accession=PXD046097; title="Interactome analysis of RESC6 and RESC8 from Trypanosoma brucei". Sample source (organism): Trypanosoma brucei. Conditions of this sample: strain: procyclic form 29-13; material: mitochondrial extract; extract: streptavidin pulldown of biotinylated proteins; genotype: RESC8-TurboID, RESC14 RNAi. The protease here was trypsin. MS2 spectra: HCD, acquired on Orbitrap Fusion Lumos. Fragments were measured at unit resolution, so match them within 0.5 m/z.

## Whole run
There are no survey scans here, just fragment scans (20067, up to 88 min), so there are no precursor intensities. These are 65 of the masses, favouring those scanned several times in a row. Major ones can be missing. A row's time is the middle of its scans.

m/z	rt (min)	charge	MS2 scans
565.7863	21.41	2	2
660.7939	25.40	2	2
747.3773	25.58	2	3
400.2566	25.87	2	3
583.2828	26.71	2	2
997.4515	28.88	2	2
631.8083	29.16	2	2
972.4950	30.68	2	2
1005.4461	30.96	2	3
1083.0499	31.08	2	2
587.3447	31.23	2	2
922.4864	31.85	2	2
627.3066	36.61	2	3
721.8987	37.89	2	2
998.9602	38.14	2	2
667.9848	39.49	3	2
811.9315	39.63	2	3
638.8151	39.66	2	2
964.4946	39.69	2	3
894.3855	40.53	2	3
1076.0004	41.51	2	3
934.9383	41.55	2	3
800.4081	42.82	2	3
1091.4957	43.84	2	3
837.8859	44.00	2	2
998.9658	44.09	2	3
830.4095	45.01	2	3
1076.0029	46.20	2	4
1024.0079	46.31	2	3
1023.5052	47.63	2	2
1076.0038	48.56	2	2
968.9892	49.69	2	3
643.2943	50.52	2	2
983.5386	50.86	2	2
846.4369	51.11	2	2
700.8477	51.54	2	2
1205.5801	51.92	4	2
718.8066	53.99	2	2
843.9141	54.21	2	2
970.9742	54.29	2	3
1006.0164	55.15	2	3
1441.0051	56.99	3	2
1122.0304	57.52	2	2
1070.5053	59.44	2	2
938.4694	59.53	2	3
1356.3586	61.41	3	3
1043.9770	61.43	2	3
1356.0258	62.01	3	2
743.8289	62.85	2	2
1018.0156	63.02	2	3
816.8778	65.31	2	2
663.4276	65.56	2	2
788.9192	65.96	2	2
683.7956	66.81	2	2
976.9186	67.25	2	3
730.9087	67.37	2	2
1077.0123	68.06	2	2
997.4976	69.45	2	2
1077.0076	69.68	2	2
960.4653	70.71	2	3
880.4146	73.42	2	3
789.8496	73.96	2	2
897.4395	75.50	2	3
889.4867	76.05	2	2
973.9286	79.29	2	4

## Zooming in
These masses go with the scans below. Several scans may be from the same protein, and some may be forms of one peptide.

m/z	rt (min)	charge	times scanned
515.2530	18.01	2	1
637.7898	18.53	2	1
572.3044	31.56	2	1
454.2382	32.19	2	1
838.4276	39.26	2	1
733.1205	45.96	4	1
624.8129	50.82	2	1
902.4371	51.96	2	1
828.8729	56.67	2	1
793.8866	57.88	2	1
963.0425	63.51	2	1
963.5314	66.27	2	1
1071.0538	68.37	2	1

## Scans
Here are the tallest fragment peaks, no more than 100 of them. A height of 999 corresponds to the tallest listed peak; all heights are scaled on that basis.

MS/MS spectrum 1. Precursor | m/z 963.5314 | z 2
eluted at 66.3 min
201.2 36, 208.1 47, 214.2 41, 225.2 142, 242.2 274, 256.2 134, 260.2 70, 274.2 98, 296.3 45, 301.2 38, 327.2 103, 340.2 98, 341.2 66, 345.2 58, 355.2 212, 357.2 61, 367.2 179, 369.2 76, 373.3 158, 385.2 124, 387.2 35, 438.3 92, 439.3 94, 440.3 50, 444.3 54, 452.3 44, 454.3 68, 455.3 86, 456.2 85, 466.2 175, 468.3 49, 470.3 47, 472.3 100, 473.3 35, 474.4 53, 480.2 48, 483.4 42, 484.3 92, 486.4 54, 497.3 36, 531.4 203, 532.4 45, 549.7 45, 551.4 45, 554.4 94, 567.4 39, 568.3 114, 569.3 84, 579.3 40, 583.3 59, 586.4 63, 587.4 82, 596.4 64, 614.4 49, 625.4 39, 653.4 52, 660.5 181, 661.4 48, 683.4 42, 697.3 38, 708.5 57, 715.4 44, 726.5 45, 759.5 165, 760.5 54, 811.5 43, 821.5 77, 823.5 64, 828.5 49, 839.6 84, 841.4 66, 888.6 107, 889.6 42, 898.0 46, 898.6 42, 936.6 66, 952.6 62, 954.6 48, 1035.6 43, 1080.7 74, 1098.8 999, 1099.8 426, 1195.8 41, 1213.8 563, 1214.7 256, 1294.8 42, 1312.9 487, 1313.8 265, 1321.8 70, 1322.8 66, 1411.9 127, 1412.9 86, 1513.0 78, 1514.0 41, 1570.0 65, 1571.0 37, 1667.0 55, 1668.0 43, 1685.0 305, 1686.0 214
Interpreted peaks: a2 at 214.2; b2-NH3 at 225.2; b2 at 242.2; y2 at 260.2; b3-NH3 at 340.2; b3 at 357.2; y3 at 373.3; y4 at 474.4; b5-H2O at 497.3; y5 at 531.4; y5 isotope at 532.4; a6 at 586.4; b6-H2O at 596.4; b6 at 614.4; y6 at 660.5; y6 isotope at 661.4; y7 at 759.5; y7 isotope at 760.5; b8-NH3 at 811.5; b8 at 828.5; y8 at 888.6; y8 isotope at 889.6; parent-H2O++ at 954.6; y10-H2O at 1080.7; y10 at 1098.8; y10 isotope at 1099.8; y11-H2O at 1195.8; y11 at 1213.8; y11 isotope at 1214.7; y12-H2O at 1294.8; y12 at 1312.9; y12 isotope at 1313.8; y13 at 1411.9; y13 isotope at 1412.9; y14 at 1513.0; y14 isotope at 1514.0; y15 at 1570.0; y15 isotope at 1571.0; y16 at 1685.0; y16 isotope at 1686.0
Sequences that fit:
* LQN(deam)GTVVDPLEVEGTLIK, firm, 99%
Protein: Long-chain-fatty acid-CoA ligase protein, putative (Tb11.02.2070, Q385W8)

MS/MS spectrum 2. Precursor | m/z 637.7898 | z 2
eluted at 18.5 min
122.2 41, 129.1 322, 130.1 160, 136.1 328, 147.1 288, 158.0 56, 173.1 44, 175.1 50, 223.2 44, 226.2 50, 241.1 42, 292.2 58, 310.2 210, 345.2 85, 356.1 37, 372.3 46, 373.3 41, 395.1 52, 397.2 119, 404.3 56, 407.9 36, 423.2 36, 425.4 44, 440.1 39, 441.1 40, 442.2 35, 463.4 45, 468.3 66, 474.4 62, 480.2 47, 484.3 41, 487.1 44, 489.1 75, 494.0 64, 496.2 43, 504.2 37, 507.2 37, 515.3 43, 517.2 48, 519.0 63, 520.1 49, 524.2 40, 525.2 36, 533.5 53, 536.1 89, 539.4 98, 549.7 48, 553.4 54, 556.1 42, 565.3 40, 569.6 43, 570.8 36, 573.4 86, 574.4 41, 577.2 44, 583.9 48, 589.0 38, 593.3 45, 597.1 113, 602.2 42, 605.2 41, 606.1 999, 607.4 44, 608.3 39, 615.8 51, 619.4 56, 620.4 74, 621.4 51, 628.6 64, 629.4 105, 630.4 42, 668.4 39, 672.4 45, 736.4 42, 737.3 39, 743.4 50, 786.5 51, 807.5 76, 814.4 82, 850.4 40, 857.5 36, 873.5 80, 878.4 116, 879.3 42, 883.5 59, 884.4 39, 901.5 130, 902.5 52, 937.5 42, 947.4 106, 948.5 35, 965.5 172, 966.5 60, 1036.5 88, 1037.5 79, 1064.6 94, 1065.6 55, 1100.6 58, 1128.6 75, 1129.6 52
Interpreted peaks: y1-H2O at 129.1; imm Y at 136.1; y1 at 147.1; b2-NH3 at 241.1; y2-H2O at 292.2; y2 at 310.2; a3 at 345.2; b3-NH3 at 356.1; y3 at 397.2; y4 at 468.3; y5 at 539.4; b5 at 607.4; y6 at 668.4; b6 at 736.4; b7 at 807.5; b8 at 878.4; b8 isotope at 879.3; b9-H2O at 947.4; b9 at 965.5; b9 isotope at 966.5; b10 at 1128.6; b10 isotope at 1129.6
Sequences that fit:
* TRDM(ox)SEAASYK, firm, 99%
Protein: Uncharacterized protein (Tb11.01.6510, Q381U7)

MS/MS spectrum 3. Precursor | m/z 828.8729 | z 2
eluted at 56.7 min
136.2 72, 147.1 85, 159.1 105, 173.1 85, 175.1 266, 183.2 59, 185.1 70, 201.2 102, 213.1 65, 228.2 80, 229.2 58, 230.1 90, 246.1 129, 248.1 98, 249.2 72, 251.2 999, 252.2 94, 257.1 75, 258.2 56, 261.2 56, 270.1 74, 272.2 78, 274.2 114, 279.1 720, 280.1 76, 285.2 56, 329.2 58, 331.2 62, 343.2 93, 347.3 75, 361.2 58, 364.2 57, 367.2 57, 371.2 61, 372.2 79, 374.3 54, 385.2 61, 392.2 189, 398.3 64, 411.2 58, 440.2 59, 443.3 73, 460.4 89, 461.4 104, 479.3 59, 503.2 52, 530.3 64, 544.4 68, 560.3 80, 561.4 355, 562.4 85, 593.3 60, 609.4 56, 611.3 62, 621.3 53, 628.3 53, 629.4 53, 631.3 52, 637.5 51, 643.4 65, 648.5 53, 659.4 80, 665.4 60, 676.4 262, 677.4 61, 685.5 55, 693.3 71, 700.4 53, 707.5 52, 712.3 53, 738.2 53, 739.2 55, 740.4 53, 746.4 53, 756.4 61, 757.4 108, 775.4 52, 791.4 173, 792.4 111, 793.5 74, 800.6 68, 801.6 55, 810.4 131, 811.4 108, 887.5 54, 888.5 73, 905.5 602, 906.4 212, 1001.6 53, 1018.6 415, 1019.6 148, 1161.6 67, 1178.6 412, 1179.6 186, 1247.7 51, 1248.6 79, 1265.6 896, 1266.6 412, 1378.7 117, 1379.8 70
Interpreted peaks: imm Y at 136.2; imm W at 159.1; y1 at 175.1; a2 at 251.2; y2-NH3 at 257.1; b2-H2O at 261.2; y2 at 274.2; b2 at 279.1; a3 at 364.2; b3-H2O at 374.3; b3 at 392.2; y3-NH3 at 443.3; y3 at 460.4; b4-H2O at 461.4; b4 at 479.3; y4-NH3 at 544.4; y4 at 561.4; y4 isotope at 562.4; a5 at 611.3; b5-H2O at 621.3; y5-NH3 at 659.4; y5 at 676.4; y5 isotope at 677.4; y6 at 791.4; y6 isotope at 792.4; y7-H2O at 887.5; y7-NH3 at 888.5; y7 at 905.5; y7 isotope at 906.4; y8-NH3 at 1001.6; y8 at 1018.6; y8 isotope at 1019.6; y9-NH3 at 1161.6; y9 at 1178.6; y9 isotope at 1179.6; y10-NH3 at 1248.6; y10 at 1265.6; y10 isotope at 1266.6; y11 at 1378.7; y11 isotope at 1379.8
Sequences that fit:
* DYLSC(cam)INDDTWVR, firm, 99%
Protein: Uncharacterized protein (Tb11.01.6510, Q381U7)

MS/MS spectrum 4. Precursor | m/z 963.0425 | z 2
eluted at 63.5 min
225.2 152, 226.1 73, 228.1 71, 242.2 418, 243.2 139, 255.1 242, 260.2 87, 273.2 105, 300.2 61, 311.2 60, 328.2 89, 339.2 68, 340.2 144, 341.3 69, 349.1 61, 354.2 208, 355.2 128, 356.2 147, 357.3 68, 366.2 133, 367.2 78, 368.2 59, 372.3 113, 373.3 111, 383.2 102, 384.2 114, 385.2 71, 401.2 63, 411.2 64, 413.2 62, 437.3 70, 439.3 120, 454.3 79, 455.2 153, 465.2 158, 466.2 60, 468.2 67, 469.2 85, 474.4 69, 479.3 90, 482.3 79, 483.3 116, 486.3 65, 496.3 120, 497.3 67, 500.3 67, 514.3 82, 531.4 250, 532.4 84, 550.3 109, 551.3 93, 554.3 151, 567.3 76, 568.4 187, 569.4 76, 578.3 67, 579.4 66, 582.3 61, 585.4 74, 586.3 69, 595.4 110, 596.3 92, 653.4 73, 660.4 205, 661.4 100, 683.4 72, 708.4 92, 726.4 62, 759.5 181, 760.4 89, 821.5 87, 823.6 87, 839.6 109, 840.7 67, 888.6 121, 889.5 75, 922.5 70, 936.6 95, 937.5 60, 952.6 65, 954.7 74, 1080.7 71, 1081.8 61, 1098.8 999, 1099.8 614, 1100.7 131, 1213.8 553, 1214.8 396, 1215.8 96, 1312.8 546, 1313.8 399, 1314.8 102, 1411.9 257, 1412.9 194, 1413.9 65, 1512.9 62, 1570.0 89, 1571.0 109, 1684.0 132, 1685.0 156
Against scan 1, this peptide measures about 0.98 Da lighter. Shared peaks include scan 1's y7, y8, y10, y11, y12, y13, y14 and y15.
Interpreted peaks: b2-NH3 at 225.2; b2 at 242.2; y2 at 260.2; a3 at 328.2; b3-NH3 at 339.2; b3 at 356.2; y3 at 373.3; b4 at 413.2; y4 at 474.4; a5 at 486.3; b5-H2O at 496.3; b5 at 514.3; y5 at 531.4; y5 isotope at 532.4; a6 at 585.4; b6-H2O at 595.4; y6 at 660.4; y6 isotope at 661.4; y7 at 759.5; y7 isotope at 760.4; y8 at 888.6; y8 isotope at 889.5; y10-H2O at 1080.7; y10 at 1098.8; y10 isotope at 1099.8; y11 at 1213.8; y11 isotope at 1214.8; y12 at 1312.8; y12 isotope at 1313.8; y13 at 1411.9; y13 isotope at 1412.9; y14 at 1512.9; y15 at 1570.0; y15 isotope at 1571.0; y16 at 1684.0; y16 isotope at 1685.0
Sequences that fit:
* LQNGTVVDPLEVEGTLIK, firm, 99%
Protein: Long-chain-fatty acid-CoA ligase protein, putative (Tb11.02.2070, Q385W8)

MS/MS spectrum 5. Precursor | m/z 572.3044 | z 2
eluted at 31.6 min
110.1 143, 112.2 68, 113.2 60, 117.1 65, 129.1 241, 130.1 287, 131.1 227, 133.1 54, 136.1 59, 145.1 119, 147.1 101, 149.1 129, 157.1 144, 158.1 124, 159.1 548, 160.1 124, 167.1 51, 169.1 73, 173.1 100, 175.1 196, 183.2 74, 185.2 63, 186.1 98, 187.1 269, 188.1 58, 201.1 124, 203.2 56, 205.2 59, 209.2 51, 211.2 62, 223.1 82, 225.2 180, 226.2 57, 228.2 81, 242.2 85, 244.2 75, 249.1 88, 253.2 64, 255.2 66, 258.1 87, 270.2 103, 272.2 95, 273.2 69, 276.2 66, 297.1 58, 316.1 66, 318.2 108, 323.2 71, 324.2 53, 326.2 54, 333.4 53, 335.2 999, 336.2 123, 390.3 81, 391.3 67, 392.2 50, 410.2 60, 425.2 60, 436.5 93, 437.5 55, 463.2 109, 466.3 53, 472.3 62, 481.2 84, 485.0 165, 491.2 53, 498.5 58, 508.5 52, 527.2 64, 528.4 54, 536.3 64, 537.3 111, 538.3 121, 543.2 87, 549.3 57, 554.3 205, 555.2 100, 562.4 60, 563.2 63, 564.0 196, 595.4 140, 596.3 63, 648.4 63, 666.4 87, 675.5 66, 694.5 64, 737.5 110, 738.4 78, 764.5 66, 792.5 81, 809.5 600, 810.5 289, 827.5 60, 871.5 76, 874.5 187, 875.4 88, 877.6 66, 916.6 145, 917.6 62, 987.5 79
Interpreted peaks: a1 at 129.1; y1-H2O at 157.1; y1 at 175.1; a2 at 242.2; b2-NH3 at 253.2; b2 at 270.2; y2-NH3 at 318.2; y2 at 335.2; b4 at 466.3; y4 at 549.3; b5 at 595.4; b5 isotope at 596.3; b6 at 694.5; b7-NH3 at 792.5; b7 at 809.5; b7 isotope at 810.5; y7 at 874.5; y7 isotope at 875.4; y8 at 987.5
Sequences that fit:
* RLPVEVDC(cam)R, firm, 99%
Protein: RNA pseudouridylate synthase protein, putative (Tb09.160.5220, Q38EM9)

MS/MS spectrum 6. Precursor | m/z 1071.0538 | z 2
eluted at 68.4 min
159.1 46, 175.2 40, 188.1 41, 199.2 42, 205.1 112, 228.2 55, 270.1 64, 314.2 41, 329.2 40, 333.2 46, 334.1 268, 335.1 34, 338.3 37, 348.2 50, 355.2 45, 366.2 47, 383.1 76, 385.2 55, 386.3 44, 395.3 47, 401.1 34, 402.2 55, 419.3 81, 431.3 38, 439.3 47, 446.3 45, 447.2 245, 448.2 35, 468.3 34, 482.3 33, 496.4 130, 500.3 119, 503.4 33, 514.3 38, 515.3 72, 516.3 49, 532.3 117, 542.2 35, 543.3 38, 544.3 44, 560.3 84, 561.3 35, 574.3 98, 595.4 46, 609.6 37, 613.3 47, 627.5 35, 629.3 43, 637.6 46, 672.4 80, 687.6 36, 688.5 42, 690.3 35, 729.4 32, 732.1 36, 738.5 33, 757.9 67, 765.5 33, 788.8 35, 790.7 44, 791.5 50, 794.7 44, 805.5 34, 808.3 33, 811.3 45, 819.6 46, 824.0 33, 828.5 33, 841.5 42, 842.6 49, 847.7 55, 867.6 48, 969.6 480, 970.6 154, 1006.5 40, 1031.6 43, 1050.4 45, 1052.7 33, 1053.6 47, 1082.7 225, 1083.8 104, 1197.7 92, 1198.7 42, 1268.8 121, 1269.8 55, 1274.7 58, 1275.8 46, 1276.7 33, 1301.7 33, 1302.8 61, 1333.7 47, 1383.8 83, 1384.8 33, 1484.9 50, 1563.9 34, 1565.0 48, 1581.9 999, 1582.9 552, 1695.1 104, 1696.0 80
Interpreted peaks: y1 at 175.2; b2 at 205.1; y2-H2O at 228.2; y3 at 333.2; b3 at 334.1; a4 at 419.3; y4 at 446.3; b4 at 447.2; b4 isotope at 448.2; y5-NH3 at 500.3; a5 at 532.3; b5-H2O at 542.2; b5 at 560.3; b5 isotope at 561.3; y6 at 574.3; y7 at 687.6; y16++ at 791.5; y10 at 969.6; y10 isotope at 970.6; a10 at 1031.6; y11 at 1082.7; y11 isotope at 1083.8; y12 at 1197.7; y12 isotope at 1198.7; y13 at 1268.8; y14 at 1383.8; y14 isotope at 1384.8; y15 at 1484.9; y16-H2O at 1563.9; y16-NH3 at 1565.0; y16 at 1581.9; y16 isotope at 1582.9; y17 at 1695.1; y17 isotope at 1696.0
Sequences that fit:
* GM(ox)ELLPTDADIPNALGALSAR, firm, 99%
Protein: Tetratricopeptide repeat protein (Tb10.6k15.0500, Q389Z5)

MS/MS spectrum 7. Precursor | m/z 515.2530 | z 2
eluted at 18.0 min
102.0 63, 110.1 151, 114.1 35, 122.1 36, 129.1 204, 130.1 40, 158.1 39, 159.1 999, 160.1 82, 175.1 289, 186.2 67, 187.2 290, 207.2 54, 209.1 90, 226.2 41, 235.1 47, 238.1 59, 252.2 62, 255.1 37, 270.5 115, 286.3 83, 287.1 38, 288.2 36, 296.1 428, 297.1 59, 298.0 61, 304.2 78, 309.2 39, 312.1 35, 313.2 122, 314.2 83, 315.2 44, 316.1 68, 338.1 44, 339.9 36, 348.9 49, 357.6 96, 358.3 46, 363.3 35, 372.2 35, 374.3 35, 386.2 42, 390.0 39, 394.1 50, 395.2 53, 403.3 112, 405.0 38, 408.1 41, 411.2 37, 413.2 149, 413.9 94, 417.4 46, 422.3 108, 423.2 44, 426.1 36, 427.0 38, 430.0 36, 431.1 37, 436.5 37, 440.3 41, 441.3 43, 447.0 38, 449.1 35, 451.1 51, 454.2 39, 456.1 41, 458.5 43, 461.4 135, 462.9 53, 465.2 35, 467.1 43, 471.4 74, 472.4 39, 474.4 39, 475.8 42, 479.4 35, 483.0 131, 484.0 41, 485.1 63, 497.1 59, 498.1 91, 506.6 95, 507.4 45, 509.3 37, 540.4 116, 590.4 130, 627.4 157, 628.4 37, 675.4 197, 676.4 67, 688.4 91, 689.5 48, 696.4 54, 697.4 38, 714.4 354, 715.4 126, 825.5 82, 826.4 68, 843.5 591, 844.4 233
Interpreted peaks: imm H at 110.1; a2 at 159.1; y1 at 175.1; b2 at 187.2; y2-H2O at 286.3; y2 at 304.2; y3 at 403.3; y7++ at 422.3; parent-H2O++ at 506.6; y4 at 540.4; y5 at 627.4; y5 isotope at 628.4; y6 at 714.4; y6 isotope at 715.4; y7-H2O at 825.5; y7 at 843.5; y7 isotope at 844.4
Sequences that fit:
* SVESSHVER, firm, 99%
Protein: RNA pseudouridylate synthase protein, putative (Tb09.160.5220, Q38EM9)

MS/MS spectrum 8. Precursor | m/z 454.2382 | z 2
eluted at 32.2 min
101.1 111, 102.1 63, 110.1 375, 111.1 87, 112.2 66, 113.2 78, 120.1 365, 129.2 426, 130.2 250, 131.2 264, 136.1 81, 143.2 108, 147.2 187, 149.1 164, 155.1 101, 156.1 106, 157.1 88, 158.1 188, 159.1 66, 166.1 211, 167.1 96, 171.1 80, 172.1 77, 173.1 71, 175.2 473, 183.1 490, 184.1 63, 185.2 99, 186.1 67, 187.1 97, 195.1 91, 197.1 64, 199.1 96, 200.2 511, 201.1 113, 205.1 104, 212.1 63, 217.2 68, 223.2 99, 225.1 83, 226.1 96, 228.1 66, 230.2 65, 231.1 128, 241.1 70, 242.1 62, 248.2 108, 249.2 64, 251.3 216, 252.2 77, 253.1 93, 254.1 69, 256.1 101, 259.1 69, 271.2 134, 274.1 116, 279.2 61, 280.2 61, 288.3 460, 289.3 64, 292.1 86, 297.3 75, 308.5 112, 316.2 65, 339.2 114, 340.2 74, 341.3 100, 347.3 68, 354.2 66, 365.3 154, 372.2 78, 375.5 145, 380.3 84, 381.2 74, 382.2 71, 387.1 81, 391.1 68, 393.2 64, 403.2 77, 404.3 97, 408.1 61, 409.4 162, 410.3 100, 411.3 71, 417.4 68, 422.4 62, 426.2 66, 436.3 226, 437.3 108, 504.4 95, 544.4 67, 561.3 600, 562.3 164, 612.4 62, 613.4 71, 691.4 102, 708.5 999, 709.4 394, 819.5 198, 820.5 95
Interpreted peaks: imm F at 120.1; y1 at 175.2; b2-NH3 at 183.1; b2 at 200.2; y2-NH3 at 271.2; y2 at 288.3; b3 at 347.3; b4 at 404.3; y3 at 417.4; y4 at 504.4; y5-NH3 at 544.4; y5 at 561.3; y5 isotope at 562.3; y6 at 708.5; y6 isotope at 709.4
Sequences that fit:
* AQFGSELR, firm, 99%
Protein: Long-chain-fatty acid-CoA ligase protein, putative (Tb11.02.2070, Q385W8)

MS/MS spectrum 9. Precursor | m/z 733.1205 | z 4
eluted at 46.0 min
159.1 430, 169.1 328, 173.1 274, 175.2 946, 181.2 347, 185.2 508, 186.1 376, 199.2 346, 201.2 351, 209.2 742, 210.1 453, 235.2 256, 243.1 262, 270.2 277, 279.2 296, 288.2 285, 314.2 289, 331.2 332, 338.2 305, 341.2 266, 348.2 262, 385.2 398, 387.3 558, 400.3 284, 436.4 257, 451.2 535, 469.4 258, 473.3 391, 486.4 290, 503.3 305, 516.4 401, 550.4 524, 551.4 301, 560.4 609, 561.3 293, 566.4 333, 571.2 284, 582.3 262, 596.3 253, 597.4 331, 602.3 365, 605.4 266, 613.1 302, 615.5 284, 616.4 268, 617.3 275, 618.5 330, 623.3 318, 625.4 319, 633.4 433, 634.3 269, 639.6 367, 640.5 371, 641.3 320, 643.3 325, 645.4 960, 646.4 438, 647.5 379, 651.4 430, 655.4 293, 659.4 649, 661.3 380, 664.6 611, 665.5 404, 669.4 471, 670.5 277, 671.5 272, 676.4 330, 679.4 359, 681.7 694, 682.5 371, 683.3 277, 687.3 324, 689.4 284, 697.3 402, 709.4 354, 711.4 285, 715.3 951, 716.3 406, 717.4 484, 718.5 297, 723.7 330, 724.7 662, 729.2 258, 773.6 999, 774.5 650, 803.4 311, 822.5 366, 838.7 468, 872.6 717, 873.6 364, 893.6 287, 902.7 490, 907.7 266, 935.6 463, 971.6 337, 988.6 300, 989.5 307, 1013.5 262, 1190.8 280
Interpreted peaks: y1 at 175.2; a2 at 181.2; b2 at 209.2; y2-H2O at 270.2; y2 at 288.2; b3 at 338.2; y3 at 387.3; b4 at 451.2; y8++ at 486.4; y4 at 516.4; b5 at 550.4; y10++ at 615.5; y5 at 645.4; y5 isotope at 646.4; y12++ at 723.7; y6 at 773.6; y6 isotope at 774.5; y14++ at 838.7; y7 at 872.6; y7 isotope at 873.6; y15-H2O++ at 893.6; y15++ at 902.7; y8 at 971.6; b9 at 1013.5; y20++ at 1190.8
Sequences that fit:
* HAELVNM(ox)SDLKETESEEVVKEEVLR, firm, 99%
Protein: Uncharacterized protein (Tb11.01.6510, Q381U7)

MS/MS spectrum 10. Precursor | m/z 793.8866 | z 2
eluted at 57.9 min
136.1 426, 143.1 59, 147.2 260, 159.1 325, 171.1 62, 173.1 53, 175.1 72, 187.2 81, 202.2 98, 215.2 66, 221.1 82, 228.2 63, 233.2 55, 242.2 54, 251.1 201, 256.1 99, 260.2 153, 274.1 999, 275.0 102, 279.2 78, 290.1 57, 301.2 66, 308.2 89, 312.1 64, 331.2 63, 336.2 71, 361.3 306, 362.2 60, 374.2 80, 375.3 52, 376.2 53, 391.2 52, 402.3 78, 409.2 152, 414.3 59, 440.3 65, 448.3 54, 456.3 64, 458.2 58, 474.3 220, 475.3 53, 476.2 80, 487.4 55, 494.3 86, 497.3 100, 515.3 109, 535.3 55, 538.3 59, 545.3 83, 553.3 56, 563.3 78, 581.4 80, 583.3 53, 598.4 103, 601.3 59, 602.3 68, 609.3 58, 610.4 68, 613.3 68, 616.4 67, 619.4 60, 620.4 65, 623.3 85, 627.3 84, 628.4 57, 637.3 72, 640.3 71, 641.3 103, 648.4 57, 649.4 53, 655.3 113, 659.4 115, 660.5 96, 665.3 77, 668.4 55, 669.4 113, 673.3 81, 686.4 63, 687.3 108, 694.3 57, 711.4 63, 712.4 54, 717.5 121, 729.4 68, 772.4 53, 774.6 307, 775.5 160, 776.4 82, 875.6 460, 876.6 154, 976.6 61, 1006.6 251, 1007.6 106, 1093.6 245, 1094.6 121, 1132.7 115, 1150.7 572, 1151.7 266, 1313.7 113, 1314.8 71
Interpreted peaks: imm Y at 136.1; y1 at 147.2; y2-H2O at 242.2; b3-H2O at 256.1; y2 at 260.2; b3 at 274.1; y3 at 361.3; y3 isotope at 362.2; a4 at 409.2; y4-H2O at 456.3; y4 at 474.3; y4 isotope at 475.3; b5-H2O at 476.2; b5 at 494.3; a6 at 553.3; b6-H2O at 563.3; b6 at 581.4; y5 at 660.5; b7-H2O at 694.3; y6 at 717.5; y7 at 774.6; y7 isotope at 775.5; y8 at 875.6; y8 isotope at 876.6; y9 at 1006.6; y9 isotope at 1007.6; y10 at 1093.6; y10 isotope at 1094.6; y11-H2O at 1132.7; y11 at 1150.7; y11 isotope at 1151.7; y12 at 1313.7; y12 isotope at 1314.8
Sequences that fit:
* TGDYGSMTGGWLTIK, firm, 99%
Protein: Long-chain-fatty acid-CoA ligase protein, putative (Tb11.02.2070, Q385W8)

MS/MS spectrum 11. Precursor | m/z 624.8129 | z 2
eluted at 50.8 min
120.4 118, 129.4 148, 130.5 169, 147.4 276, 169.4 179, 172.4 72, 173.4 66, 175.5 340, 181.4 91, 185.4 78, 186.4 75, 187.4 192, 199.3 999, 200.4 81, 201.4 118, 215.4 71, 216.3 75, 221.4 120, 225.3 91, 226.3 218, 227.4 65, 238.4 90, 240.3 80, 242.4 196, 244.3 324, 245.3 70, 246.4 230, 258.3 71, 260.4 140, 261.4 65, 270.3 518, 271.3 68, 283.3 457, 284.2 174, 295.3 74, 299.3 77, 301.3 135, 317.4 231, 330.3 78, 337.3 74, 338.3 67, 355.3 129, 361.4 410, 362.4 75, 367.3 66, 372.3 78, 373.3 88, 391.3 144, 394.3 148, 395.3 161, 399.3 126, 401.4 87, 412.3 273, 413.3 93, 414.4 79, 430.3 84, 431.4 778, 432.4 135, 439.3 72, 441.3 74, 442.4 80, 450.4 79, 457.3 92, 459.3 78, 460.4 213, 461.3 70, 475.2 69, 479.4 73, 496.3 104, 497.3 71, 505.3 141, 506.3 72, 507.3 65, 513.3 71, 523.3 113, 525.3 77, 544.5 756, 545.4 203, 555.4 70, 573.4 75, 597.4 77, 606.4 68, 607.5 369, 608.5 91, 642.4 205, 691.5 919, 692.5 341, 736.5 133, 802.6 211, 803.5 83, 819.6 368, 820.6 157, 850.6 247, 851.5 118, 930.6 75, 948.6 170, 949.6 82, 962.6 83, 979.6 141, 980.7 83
Interpreted peaks: -
Sequences that fit: unidentified

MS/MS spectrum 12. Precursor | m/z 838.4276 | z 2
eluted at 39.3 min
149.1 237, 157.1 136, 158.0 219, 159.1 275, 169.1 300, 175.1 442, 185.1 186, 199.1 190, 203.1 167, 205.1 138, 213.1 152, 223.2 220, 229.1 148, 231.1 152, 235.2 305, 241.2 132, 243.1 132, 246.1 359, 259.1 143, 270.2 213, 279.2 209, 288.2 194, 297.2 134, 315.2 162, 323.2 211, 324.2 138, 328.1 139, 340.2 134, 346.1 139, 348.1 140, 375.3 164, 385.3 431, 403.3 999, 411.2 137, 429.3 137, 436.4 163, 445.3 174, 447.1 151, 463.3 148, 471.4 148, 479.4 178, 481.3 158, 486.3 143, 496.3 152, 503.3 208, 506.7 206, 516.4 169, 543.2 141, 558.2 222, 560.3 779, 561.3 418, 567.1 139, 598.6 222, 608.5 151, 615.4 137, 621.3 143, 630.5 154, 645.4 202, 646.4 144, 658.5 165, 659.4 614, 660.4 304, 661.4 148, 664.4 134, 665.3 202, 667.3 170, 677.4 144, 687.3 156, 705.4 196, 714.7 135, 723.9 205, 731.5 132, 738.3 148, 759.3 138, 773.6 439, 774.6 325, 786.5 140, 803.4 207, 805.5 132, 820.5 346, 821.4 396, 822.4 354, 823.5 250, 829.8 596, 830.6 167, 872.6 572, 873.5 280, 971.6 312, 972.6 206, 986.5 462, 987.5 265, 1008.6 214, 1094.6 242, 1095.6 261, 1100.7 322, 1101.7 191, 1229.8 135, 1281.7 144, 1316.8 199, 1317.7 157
Relative to scan 9, this peptide measures about 1253.61 Da lighter. The peaks in common include that scan's y2, y4, y5, y6, y7, y8, y8++ and y10++.
Interpreted peaks: y1-H2O at 157.1; y1 at 175.1; a2 at 203.1; b2-H2O at 213.1; b2 at 231.1; y2-H2O at 270.2; y2 at 288.2; b4-H2O at 429.3; b4 at 447.1; y8++ at 486.3; y4 at 516.4; b5-H2O at 558.2; y10++ at 615.4; y5 at 645.4; b6-H2O at 687.3; b6 at 705.4; y6 at 773.6; parent-H2O++ at 829.8; y7 at 872.6; y7 isotope at 873.5; y8 at 971.6; y8 isotope at 972.6; y9 at 1100.7; y9 isotope at 1101.7; y10 at 1229.8; y11 at 1316.8; y11 isotope at 1317.7
Sequences that fit:
* ETESEEVVKEEVLR, firm, 99%
Protein: Uncharacterized protein (Tb11.01.6510, Q381U7)

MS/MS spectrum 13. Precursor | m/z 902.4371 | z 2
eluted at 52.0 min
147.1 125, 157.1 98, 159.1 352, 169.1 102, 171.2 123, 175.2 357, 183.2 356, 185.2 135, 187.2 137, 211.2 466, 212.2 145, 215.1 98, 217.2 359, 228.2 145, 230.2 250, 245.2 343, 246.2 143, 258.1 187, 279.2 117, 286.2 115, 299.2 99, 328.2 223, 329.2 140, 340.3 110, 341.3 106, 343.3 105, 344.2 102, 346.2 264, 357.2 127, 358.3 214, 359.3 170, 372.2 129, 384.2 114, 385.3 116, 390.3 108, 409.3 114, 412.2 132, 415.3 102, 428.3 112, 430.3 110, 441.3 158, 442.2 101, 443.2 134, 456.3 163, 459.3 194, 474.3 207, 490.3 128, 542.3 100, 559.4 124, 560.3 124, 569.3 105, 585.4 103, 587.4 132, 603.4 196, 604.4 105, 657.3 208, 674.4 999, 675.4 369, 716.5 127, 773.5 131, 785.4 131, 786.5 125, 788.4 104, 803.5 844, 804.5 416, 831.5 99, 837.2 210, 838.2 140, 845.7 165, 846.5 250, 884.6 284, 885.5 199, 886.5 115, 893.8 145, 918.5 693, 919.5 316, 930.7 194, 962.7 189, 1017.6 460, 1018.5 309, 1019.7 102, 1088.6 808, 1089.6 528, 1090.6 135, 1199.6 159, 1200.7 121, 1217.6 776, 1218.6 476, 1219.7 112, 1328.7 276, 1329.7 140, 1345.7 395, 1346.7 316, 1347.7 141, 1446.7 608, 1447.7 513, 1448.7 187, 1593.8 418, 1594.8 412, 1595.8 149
Interpreted peaks: y1-H2O at 157.1; imm W at 159.1; y1 at 175.2; a2 at 183.2; b2 at 211.2; b3-H2O at 340.3; b3 at 358.3; b4-H2O at 441.3; b4 at 459.3; y3 at 490.3; a5 or y4-H2O at 559.4; b5-H2O at 569.3; b5 at 587.4; y5 at 674.4; y5 isotope at 675.4; b6 at 716.5; y6-H2O at 785.4; y6 at 803.5; y6 isotope at 804.5; parent-H2O++ at 893.8; y7 at 918.5; y7 isotope at 919.5; y8 at 1017.6; y8 isotope at 1018.5; y9 at 1088.6; y9 isotope at 1089.6; y10-H2O or a11 at 1199.6; y10 at 1217.6; y10 isotope at 1218.6; y11-NH3 at 1328.7; y11-NH3 isotope at 1329.7; y11 at 1345.7; y11 isotope at 1346.7; y12 at 1446.7; y12 isotope at 1447.7; y13 at 1593.8; y13 isotope at 1594.8
Sequences that fit:
* LPFTQEAVDEPSWER, firm, 99%
Protein: RNA pseudouridylate synthase protein, putative (Tb09.160.5220, Q38EM9)

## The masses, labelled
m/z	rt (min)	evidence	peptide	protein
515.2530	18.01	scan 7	SVESSHVER	RNA pseudouridylate synthase protein, putative (Q38EM9)
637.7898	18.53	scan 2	TRDM(ox)SEAASYK	Uncharacterized protein (Q381U7)
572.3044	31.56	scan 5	RLPVEVDC(cam)R	RNA pseudouridylate synthase protein, putative (Q38EM9)
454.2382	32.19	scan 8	AQFGSELR	Long-chain-fatty acid-CoA ligase protein, putative (Q385W8)
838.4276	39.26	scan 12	ETESEEVVKEEVLR	Uncharacterized protein (Q381U7)
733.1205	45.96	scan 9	HAELVNM(ox)SDLKETESEEVVKEEVLR	Uncharacterized protein (Q381U7)
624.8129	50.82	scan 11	unlabelled	-
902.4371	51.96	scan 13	LPFTQEAVDEPSWER	RNA pseudouridylate synthase protein, putative (Q38EM9)
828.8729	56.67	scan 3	DYLSC(cam)INDDTWVR	Uncharacterized protein (Q381U7)
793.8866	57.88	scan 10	TGDYGSMTGGWLTIK	Long-chain-fatty acid-CoA ligase protein, putative (Q385W8)
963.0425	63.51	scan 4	LQNGTVVDPLEVEGTLIK	Long-chain-fatty acid-CoA ligase protein, putative (Q385W8)
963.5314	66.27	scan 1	LQN(deam)GTVVDPLEVEGTLIK	Long-chain-fatty acid-CoA ligase protein, putative (Q385W8)
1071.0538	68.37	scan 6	GM(ox)ELLPTDADIPNALGALSAR	Tetratricopeptide repeat protein (Q389Z5)

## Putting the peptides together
- Scans 1, 4, 8 and 10: 3 peptides of Long-chain-fatty acid-CoA ligase protein, putative (Tb11.02.2070, Q385W8). These scans cover residues 382-389, 498-512 and 521-538 of its 665 residues.
- Scans 2, 3, 9 and 12: 4 peptides of Uncharacterized protein (Tb11.01.6510, Q381U7). These scans cover residues 33-70 and 107-117 of its 371 residues.
- Scans 5, 7 and 13: 3 peptides of RNA pseudouridylate synthase protein, putative (Tb09.160.5220, Q38EM9). These scans cover residues 268-282, 721-729 and 735-743 of its 1279 residues.